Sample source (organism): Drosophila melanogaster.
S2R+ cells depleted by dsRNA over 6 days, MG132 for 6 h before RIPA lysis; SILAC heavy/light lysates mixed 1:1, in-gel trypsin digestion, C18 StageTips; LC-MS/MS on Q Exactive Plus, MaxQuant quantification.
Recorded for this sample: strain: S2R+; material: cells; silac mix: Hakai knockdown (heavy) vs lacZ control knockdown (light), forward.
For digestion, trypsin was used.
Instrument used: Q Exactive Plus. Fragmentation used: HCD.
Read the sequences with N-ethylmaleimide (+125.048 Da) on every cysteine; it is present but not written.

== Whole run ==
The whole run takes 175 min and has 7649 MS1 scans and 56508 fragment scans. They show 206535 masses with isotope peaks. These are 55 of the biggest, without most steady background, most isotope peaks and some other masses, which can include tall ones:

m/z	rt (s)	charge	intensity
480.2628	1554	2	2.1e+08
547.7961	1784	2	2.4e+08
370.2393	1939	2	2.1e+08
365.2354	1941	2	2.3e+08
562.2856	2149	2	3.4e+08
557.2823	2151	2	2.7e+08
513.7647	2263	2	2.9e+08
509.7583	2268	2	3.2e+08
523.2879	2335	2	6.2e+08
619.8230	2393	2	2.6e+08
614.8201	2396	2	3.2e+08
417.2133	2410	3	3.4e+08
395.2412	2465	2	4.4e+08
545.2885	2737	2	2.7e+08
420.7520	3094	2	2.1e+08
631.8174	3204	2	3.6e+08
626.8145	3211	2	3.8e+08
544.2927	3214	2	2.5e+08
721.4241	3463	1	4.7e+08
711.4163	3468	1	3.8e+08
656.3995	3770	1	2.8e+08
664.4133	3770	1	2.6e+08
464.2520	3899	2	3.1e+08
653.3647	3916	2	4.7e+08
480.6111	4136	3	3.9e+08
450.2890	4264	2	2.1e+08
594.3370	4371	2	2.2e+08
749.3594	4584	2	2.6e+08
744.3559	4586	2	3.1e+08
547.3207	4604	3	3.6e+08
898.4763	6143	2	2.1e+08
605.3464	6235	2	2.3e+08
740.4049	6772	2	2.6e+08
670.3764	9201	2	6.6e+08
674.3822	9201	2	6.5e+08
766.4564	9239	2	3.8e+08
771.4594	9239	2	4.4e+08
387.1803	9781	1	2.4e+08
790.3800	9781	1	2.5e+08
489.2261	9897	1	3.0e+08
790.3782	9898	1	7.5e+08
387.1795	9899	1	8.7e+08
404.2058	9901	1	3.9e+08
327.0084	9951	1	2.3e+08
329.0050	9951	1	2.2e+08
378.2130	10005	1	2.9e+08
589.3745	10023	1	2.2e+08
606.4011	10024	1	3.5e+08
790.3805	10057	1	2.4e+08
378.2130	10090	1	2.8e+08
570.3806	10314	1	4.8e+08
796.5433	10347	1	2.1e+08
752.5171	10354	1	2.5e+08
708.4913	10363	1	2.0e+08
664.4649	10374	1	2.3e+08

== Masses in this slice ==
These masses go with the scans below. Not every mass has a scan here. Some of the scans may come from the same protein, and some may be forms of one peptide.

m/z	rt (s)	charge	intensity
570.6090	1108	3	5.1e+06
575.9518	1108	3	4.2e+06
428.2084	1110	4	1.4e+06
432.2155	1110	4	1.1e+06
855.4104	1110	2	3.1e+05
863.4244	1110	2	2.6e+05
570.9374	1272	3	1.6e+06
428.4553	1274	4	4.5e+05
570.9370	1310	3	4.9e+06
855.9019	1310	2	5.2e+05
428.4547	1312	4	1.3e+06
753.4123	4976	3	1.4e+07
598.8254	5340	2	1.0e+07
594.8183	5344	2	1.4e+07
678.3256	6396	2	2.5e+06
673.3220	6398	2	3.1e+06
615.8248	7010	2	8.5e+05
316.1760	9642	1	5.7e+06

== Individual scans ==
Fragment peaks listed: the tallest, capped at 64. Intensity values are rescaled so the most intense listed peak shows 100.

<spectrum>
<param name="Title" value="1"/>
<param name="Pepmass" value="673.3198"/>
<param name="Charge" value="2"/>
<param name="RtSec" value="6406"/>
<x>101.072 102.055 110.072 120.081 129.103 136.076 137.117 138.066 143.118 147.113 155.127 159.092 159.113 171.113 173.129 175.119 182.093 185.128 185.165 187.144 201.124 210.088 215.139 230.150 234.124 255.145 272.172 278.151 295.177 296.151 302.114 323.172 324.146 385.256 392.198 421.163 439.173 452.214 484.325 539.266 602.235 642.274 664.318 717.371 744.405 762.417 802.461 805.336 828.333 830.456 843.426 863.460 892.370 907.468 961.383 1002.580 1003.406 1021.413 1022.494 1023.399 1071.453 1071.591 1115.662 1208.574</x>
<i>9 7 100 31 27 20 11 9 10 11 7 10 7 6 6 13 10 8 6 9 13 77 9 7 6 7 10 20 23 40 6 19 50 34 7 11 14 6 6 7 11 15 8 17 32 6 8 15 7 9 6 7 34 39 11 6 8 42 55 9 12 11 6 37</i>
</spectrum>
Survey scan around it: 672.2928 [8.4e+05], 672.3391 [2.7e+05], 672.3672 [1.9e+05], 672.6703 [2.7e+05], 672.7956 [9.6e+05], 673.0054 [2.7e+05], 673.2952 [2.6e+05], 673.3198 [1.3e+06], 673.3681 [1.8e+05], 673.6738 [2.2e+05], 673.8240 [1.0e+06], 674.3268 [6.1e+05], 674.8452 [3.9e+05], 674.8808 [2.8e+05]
Best hit: HWDYPFDLPR
Est. probability: 99%
Runners-up: nothing close
Source protein: N-acetylgalactosaminyltransferase 7 (Pgant7, Q8MV48)
Identified fragments:
110.072  Imm-H
120.081  Imm-F
136.076  Imm-Y
159.092  Imm-W
175.119  y1+
255.145  y2-NH3+
272.172  y2+
296.151  a2+
302.114  WD internal
324.146  b2+
385.256  y3+
421.163  b3-H2O+
439.173  b3+
602.235  b4+
664.318  prec-H2O++
744.405  y6+
907.468  y7+
961.383  b7+
1022.494  y8+
1208.574  y9+

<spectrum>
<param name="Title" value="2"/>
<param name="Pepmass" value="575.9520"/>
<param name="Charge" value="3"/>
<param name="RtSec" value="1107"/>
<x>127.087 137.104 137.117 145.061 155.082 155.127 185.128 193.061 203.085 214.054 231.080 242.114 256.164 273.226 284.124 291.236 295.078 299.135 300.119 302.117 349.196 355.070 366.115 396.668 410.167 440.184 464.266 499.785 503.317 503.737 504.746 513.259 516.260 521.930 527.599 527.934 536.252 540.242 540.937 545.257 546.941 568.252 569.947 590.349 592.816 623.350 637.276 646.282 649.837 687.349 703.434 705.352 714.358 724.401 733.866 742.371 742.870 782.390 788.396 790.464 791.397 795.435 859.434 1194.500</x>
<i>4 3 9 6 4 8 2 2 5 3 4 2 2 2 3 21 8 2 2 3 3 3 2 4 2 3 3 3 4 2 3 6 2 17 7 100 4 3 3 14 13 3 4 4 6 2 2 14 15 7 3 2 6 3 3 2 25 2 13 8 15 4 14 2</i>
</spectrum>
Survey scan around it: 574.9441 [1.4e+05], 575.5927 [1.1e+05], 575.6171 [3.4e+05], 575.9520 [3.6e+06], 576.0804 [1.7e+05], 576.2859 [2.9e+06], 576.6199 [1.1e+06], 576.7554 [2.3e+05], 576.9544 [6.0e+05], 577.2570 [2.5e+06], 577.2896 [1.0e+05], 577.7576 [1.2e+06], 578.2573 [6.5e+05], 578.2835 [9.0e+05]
Best hit: SGPGENGEAHSLSPDK(+8)K(+8)
Est. probability: 99%
Runners-up: nothing close
Source protein: N-acetylgalactosaminyltransferase 7 (Pgant7, Q8MV48)
Identified fragments:
137.117  y1-H2O+
145.061  b2+
155.127  y1+
242.114  b3+
273.226  y2-H2O+
284.124  PGE internal
291.236  y2+
299.135  b4+
300.119  SPD internal
349.196  PDK(+8) internal
410.167  b5-H2O+
464.266  y8++
499.785  y9++
503.317  y4+
527.934  y15+++
546.941  y16+++
569.947  prec-H2O+++
590.349  y5+
592.816  y11++
649.837  y12++
703.434  y6+
705.352  y13-H2O++
714.358  y13++
733.866  y14-H2O++
742.870  y14++
782.390  y15-H2O++
790.464  y7+
791.397  y15++

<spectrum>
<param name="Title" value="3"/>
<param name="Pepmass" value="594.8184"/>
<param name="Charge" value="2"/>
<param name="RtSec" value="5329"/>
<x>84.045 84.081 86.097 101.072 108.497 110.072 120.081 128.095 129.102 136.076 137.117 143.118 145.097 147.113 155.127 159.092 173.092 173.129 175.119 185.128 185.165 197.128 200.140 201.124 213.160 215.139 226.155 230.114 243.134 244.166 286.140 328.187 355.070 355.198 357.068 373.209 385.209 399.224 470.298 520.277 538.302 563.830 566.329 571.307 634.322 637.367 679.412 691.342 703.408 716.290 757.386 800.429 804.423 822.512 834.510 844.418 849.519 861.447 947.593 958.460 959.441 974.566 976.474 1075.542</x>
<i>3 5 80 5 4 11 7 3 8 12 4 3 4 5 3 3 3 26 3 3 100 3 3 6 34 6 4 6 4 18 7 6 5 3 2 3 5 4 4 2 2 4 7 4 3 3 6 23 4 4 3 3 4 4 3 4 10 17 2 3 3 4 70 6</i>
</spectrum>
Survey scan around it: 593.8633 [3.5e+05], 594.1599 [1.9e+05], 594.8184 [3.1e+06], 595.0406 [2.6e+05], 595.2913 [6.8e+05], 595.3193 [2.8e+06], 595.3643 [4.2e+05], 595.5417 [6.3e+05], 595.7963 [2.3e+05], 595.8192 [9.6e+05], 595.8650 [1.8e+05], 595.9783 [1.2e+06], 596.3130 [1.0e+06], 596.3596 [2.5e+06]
Best hit: LVDGLGNFEPK
Est. probability: 99%
Runners-up: nothing close
Source protein: N-acetylgalactosaminyltransferase 7 (Pgant7, Q8MV48)
Identified fragments:
84.045  Imm-E-H2O
84.081  Imm-K-NH3
86.097  Imm-L/I
120.081  Imm-F
129.102  y1-H2O+
147.113  y1+
185.165  a2+
213.160  b2+
226.155  y2-H2O+
244.166  y2+
286.140  DGL internal
328.187  b3+
355.198  y3-H2O+
373.209  y3+
385.209  b4+
520.277  y4+
634.322  y5+
691.342  y6+
804.423  y7+
844.418  y8-NH3+
861.447  y8+
958.460  y9-H2O+
959.441  y9-NH3+
976.474  y9+
1075.542  y10+

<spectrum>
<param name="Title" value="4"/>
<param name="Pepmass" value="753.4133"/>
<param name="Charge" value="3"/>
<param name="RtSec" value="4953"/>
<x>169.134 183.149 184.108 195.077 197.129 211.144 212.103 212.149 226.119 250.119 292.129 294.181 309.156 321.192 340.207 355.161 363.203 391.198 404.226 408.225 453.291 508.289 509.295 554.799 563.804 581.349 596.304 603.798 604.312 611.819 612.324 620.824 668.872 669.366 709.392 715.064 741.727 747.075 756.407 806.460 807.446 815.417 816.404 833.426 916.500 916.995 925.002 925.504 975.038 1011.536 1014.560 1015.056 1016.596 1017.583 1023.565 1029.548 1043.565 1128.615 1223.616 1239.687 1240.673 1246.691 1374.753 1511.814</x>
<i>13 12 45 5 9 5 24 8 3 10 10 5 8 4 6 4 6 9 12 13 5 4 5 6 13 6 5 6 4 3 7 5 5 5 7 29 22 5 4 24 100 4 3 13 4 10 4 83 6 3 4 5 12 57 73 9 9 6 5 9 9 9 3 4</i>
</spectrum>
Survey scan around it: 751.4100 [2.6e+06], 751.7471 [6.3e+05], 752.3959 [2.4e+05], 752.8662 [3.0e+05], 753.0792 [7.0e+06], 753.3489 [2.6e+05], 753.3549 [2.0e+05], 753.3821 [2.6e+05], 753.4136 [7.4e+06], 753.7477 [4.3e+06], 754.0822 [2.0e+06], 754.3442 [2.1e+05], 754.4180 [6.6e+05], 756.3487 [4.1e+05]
Best hit: no confident match

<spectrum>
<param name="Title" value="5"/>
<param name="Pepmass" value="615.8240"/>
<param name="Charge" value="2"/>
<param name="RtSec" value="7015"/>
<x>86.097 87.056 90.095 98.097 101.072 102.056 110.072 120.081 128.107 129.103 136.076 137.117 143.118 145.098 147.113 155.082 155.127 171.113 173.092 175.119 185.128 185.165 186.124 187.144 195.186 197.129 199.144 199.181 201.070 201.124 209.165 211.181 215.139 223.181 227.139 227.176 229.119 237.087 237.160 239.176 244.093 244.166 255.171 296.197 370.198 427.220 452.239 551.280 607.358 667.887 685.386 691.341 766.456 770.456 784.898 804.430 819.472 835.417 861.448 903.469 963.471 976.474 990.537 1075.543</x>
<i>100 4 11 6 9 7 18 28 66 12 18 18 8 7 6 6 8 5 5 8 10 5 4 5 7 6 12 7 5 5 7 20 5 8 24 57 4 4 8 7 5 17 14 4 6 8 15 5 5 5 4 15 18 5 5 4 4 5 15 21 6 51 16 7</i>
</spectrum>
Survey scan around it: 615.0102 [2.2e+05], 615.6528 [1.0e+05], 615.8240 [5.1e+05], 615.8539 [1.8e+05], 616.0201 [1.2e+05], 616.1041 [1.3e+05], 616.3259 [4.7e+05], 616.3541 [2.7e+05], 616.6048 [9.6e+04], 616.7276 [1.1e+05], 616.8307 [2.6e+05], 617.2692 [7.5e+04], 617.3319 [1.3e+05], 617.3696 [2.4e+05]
Compared with scan 3, this peptide measures about 42.01 Da heavier. Recurring here: scan 3's y1+, y2+, y6+, y7+, y8+, y9+ and y10+. Moved by the same mass: that scan's b2+ to 255.171, b3+ to 370.198, b4+ to 427.220.
Best hit: (ac)-LVDGLGNFEPK
Est. probability: 80%
Runners-up: nothing close
Source protein: N-acetylgalactosaminyltransferase 7 (Pgant7, Q8MV48), if the peptide is right
Identified fragments:
86.097  Imm-L/I
87.056  Imm-N
102.056  Imm-E
120.081  Imm-F
128.107  a1+
129.103  y1-H2O+
143.118  GL-CO internal
147.113  y1+
171.113  GL internal
227.139  y2-NH3+
227.176  a2+
237.160  b2-H2O+
244.166  y2+
255.171  b2+
370.198  b3+
427.220  b4+
691.341  y6+
804.430  y7+
861.448  y8+
976.474  y9+
1075.543  y10+

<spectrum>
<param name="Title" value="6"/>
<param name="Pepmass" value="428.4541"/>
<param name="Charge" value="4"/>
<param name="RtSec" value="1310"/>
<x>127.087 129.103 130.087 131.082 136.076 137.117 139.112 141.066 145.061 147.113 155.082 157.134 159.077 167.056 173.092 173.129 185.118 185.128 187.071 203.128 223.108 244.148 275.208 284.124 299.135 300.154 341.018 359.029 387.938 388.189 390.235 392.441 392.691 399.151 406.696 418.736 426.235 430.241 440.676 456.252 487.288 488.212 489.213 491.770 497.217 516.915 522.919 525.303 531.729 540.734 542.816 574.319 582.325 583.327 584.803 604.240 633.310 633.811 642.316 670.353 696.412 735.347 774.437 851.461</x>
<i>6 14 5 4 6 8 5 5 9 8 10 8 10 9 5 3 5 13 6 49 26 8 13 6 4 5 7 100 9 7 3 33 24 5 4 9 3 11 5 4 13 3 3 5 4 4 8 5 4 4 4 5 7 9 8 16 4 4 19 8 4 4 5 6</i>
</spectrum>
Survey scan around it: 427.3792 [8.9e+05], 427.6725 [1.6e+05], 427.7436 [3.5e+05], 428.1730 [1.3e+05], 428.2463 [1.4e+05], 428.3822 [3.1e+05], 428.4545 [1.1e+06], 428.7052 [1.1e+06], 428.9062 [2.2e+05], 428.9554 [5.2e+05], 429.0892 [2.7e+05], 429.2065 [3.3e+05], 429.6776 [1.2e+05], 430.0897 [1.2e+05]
Compared with scan 2, this peptide measures about 15.05 Da lighter. Recurring here: scan 2's b2+ and b4+. Shifted by that mass, divided by the ion's charge: scan 2's y12++ to 642.316, y14++ to 735.347, y15+++ to 522.919.
Best hit: SGPGEN(deam)GEAHSLSPDKK
Est. probability: 99%
Runners-up: nothing close
Source protein: N-acetylgalactosaminyltransferase 7 (Pgant7, Q8MV48)
Identified fragments:
129.103  y1-H2O+
130.087  y1-NH3+
145.061  b2+
147.113  y1+
244.148  y4++
275.208  y2+
284.124  PGE internal
299.135  b4+
390.235  y3+
392.441  y15++++
392.691  y15++++ isotope
399.151  PGEN(deam) internal
406.696  y16++++
456.252  y8++
487.288  y4+
491.770  y9++
522.919  y15+++
574.319  y5+
584.803  y11++
633.310  y12-H2O++
633.811  y12-H2O++ isotope
642.316  y12++
735.347  y14++
774.437  y7+

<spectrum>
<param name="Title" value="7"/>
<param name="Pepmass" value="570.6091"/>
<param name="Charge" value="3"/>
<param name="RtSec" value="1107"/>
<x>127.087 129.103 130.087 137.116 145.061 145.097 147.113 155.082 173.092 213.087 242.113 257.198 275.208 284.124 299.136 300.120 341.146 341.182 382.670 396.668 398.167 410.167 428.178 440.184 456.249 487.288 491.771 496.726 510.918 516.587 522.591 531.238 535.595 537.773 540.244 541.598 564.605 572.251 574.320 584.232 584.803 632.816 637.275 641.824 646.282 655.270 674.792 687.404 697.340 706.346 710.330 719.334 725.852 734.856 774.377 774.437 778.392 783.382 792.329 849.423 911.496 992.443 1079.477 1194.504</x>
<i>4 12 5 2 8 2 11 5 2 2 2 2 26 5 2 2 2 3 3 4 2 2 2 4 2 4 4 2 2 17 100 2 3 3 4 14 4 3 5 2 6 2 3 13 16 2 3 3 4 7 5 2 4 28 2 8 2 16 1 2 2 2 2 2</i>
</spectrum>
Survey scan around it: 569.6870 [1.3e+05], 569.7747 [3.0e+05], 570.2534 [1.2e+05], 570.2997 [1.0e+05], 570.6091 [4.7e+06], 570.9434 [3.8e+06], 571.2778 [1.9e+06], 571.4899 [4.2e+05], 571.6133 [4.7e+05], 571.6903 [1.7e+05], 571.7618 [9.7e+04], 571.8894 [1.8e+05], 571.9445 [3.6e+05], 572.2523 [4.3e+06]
Relative to scan 6, the neutral mass is about 0.98 Da lighter. The peaks in common include scan 6's y1+, y2+, y4+, y5+, y7+, y8++, y9++ and y11++. Shifted by that mass, divided by the ion's charge: scan 6's y12++ to 641.824, y14++ to 734.856, y15+++ to 522.591.
Best hit: SGPGENGEAHSLSPDKK
Est. probability: 99%
Runners-up: nothing close
Source protein: N-acetylgalactosaminyltransferase 7 (Pgant7, Q8MV48)
Identified fragments:
127.087  GP-CO internal
129.103  y1-H2O+
130.087  y1-NH3+
145.061  b2+
147.113  y1+
155.082  GP internal
213.087  PD internal
242.113  b3+
257.198  y2-H2O+
275.208  y2+
284.124  PGE internal
299.136  b4+
300.120  SPD internal
341.146  GPGE internal
341.182  PDK internal
398.167  PGEN internal
410.167  b5-H2O+
428.178  b5+
456.249  y8++
487.288  y4+
491.771  y9++
522.591  y15+++
541.598  y16+++
564.605  prec-H2O+++
574.320  y5+
584.232  PGENGE internal
584.803  y11++
632.816  y12-H2O++
641.824  y12++
687.404  y6+
697.340  y13-H2O++
706.346  y13++
725.852  y14-H2O++
734.856  y14++
774.377  y15-H2O++
774.437  y7+
783.382  y15++
911.496  y8+

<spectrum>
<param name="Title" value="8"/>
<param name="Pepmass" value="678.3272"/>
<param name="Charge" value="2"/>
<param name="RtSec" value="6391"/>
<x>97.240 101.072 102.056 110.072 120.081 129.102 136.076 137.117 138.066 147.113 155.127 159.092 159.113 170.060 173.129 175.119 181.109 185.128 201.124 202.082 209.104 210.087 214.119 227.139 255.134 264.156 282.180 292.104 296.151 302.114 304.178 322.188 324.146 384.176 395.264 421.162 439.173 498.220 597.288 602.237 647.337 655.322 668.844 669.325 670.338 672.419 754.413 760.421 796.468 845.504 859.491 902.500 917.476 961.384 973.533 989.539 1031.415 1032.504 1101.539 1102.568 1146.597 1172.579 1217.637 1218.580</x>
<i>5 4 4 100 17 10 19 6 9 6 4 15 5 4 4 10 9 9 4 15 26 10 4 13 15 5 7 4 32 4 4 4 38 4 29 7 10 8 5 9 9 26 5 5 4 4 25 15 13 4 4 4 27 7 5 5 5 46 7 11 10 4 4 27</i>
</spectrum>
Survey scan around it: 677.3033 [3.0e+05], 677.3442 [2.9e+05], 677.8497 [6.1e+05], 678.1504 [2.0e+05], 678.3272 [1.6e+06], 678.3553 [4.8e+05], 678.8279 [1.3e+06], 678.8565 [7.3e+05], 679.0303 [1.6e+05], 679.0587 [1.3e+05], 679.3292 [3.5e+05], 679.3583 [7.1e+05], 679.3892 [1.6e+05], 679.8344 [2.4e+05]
Compared with scan 1, the neutral mass is about 10.01 Da heavier. Recurring here: scan 1's b2+, b3+, b4+ and b7+. Moved by the same mass: that scan's y1+ to 185.128, y2+ to 282.180, y3+ to 395.264, y6+ to 754.413, y7+ to 917.476.
Best hit: HWDYPFDLPR(+10)
Est. probability: 99%
Runners-up: nothing close
Source protein: N-acetylgalactosaminyltransferase 7 (Pgant7, Q8MV48)
Identified fragments:
110.072  Imm-H
120.081  Imm-F
136.076  Imm-Y
159.092  Imm-W
185.128  y1+
282.180  y2+
296.151  a2+
302.114  WD internal
324.146  b2+
395.264  y3+
421.162  b3-H2O+
439.173  b3+
602.237  b4+
669.325  prec-H2O++
754.413  y6+
917.476  y7+
961.384  b7+
1032.504  y8+
1218.580  y9+

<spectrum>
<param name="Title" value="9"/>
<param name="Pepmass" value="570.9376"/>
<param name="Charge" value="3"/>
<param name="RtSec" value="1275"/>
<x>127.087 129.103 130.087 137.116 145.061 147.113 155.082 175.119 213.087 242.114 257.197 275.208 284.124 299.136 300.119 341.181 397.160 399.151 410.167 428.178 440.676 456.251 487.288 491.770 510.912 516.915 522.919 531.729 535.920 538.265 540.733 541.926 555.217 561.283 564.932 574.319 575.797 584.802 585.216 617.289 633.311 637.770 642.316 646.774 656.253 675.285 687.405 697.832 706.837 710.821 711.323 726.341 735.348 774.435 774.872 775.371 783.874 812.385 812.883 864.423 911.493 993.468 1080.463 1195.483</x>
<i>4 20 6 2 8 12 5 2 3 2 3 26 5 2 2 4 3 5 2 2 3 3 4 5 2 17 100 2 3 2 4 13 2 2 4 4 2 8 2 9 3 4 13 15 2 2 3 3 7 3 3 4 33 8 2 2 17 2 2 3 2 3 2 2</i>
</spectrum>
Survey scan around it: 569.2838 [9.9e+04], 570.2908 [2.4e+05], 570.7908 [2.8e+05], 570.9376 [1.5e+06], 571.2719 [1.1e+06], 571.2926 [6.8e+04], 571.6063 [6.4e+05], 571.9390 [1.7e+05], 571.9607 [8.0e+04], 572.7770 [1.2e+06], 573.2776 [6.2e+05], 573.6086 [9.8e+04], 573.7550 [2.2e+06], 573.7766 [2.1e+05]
The same neutral mass as scan 6, at another charge. The peaks in common include scan 6's y5+, y7+, y8++, y9++, y11++, y12++, y14++ and y15+++.
Best hit: SGPGEN(deam)GEAHSLSPDKK
Est. probability: 99%
Runners-up: nothing close
Source protein: N-acetylgalactosaminyltransferase 7 (Pgant7, Q8MV48)
Identified fragments:
127.087  GP-CO internal
129.103  y1-H2O+
130.087  y1-NH3+
145.061  b2+
147.113  y1+
155.082  GP internal
213.087  PD internal
242.114  b3+
257.197  y2-H2O+
275.208  y2+
284.124  PGE internal
299.136  b4+
300.119  SPD internal
341.181  PDK internal
399.151  PGEN(deam) internal
410.167  b5-H2O+
428.178  b5+
456.251  y8++
487.288  y4+
491.770  y9++
522.919  y15+++
541.926  y16+++
564.932  prec-H2O+++
574.319  y5+
575.797  y11-H2O++
584.802  y11++
585.216  PGEN(deam)GE internal
633.311  y12-H2O++
642.316  y12++
687.405  y6+
697.832  y13-H2O++
706.837  y13++
726.341  y14-H2O++
735.348  y14++
774.435  y7+
774.872  y15-H2O++
775.371  y15-H2O++ isotope
783.874  y15++
812.385  y16++
812.883  y16++ isotope
911.493  y8+

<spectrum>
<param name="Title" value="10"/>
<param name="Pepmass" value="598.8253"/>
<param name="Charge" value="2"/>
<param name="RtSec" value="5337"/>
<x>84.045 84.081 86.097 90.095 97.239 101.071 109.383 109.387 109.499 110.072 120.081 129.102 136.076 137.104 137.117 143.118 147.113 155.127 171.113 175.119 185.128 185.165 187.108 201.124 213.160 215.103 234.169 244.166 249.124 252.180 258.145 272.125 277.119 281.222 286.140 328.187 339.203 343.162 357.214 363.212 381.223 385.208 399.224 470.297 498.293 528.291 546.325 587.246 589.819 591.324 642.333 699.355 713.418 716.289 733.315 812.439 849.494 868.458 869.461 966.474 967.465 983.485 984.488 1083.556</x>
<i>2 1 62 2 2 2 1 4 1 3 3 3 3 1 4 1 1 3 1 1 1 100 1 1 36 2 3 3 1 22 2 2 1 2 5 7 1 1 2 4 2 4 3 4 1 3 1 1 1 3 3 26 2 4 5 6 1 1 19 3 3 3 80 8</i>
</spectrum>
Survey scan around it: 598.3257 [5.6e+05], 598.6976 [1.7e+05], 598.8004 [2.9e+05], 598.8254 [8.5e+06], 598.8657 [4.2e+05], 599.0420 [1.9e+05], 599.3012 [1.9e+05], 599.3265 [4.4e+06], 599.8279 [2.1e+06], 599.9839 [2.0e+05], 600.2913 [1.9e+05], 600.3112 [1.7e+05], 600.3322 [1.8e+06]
Compared with scan 3, this peptide measures about 8.01 Da heavier. The peaks in common include scan 3's b2+, b3+ and b4+. Shifted by that mass: scan 3's y1+ to 155.127, y2+ to 252.180, y3+ to 381.223, y4+ to 528.291, y5+ to 642.333.
Best hit: LVDGLGNFEPK(+8)
Est. probability: 99%
Runners-up: nothing close
Source protein: N-acetylgalactosaminyltransferase 7 (Pgant7, Q8MV48)
Identified fragments:
84.045  Imm-E-H2O
86.097  Imm-L/I
120.081  Imm-F
137.117  y1-H2O+
143.118  GL-CO internal
155.127  y1+
171.113  GL internal
185.165  a2+
187.108  VD-CO internal
213.160  b2+
215.103  VD internal
234.169  y2-H2O+
249.124  FE-CO internal
252.180  y2+
272.125  VDG internal
277.119  FE internal
286.140  DGL internal
328.187  b3+
343.162  DGLG internal
357.214  a4+
363.212  y3-H2O+
381.223  y3+
385.208  b4+
470.297  a5+
498.293  b5+
528.291  y4+
589.819  prec-H2O++
642.333  y5+
699.355  y6+
812.439  y7+
869.461  y8+
966.474  y9-H2O+
967.465  y9-NH3+
984.488  y9+
1083.556  y10+

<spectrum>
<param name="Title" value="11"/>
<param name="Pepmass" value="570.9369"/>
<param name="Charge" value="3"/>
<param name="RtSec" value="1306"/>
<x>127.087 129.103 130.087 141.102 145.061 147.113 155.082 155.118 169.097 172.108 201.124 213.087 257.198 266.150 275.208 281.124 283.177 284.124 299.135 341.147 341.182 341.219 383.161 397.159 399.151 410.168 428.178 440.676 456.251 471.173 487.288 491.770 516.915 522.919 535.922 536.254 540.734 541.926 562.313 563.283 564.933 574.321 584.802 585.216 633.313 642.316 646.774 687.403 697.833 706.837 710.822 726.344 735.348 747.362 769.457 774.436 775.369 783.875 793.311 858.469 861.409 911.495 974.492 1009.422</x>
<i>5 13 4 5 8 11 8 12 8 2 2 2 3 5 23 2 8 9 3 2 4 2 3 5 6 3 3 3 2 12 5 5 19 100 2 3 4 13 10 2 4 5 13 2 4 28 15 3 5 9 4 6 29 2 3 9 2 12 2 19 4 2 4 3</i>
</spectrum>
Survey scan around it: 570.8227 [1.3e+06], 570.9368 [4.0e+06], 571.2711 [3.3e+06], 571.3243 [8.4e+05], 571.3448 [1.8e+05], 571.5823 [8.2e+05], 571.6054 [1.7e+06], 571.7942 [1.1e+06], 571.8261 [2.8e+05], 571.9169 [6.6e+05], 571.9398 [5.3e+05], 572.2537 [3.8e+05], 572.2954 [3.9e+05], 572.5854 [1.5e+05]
The same neutral mass as scan 6, in a different charge state and at about the same time. Shared peaks include that scan's y5+, y7+, y8++, y9++, y11++, y12++, y14++ and y15+++.
Best hit: SGPGEN(deam)GEAHSLSPDKK
Est. probability: 99%
Runners-up: nothing close
Source protein: N-acetylgalactosaminyltransferase 7 (Pgant7, Q8MV48)
Identified fragments:
129.103  y1-H2O+
130.087  y1-NH3+
145.061  b2+
147.113  y1+
257.198  y2-H2O+
275.208  y2+
281.124  b4-H2O+
284.124  PGE internal
299.135  b4+
341.147  GPGE internal
341.182  PDK internal
399.151  PGEN(deam) internal
410.168  b5-H2O+
428.178  b5+
456.251  y8++
487.288  y4+
491.770  y9++
522.919  y15+++
541.926  y16+++
564.933  prec-H2O+++
574.321  y5+
584.802  y11++
585.216  PGEN(deam)GE internal
633.313  y12-H2O++
642.316  y12++
687.403  y6+
697.833  y13-H2O++
706.837  y13++
726.344  y14-H2O++
735.348  y14++
774.436  y7+
783.875  y15++
911.495  y8+

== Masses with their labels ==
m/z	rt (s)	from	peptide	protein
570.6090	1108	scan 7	SGPGENGEAHSLSPDKK	Pgant7
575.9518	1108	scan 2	SGPGENGEAHSLSPDK(+8)K(+8)	Pgant7
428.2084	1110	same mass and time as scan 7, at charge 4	SGPGENGEAHSLSPDKK	Pgant7
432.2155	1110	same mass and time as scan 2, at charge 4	SGPGENGEAHSLSPDK(+8)K(+8)	Pgant7
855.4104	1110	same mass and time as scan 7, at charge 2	SGPGENGEAHSLSPDKK	Pgant7
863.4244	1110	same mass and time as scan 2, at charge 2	SGPGENGEAHSLSPDK(+8)K(+8)	Pgant7
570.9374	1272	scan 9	SGPGEN(deam)GEAHSLSPDKK	Pgant7
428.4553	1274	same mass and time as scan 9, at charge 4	SGPGEN(deam)GEAHSLSPDKK	Pgant7
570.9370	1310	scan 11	SGPGEN(deam)GEAHSLSPDKK	Pgant7
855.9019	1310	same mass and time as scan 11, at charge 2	SGPGEN(deam)GEAHSLSPDKK	Pgant7
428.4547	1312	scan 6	SGPGEN(deam)GEAHSLSPDKK	Pgant7
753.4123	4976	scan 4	unlabelled	-
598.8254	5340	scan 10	LVDGLGNFEPK(+8)	Pgant7
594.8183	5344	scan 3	LVDGLGNFEPK	Pgant7
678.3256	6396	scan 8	HWDYPFDLPR(+10)	Pgant7
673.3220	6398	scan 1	HWDYPFDLPR	Pgant7
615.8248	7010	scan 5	(ac)-LVDGLGNFEPK (uncertain)	Pgant7, if the peptide is right
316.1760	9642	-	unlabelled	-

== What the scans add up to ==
- Scans 1, 2, 3, 6, 7, 8, 9, 10 and 11: 3 peptides of N-acetylgalactosaminyltransferase 7 (Pgant7, Q8MV48). These scans cover residues 66-76, 82-98 and 134-143 of its 591 residues. Scan 5 may belong here too.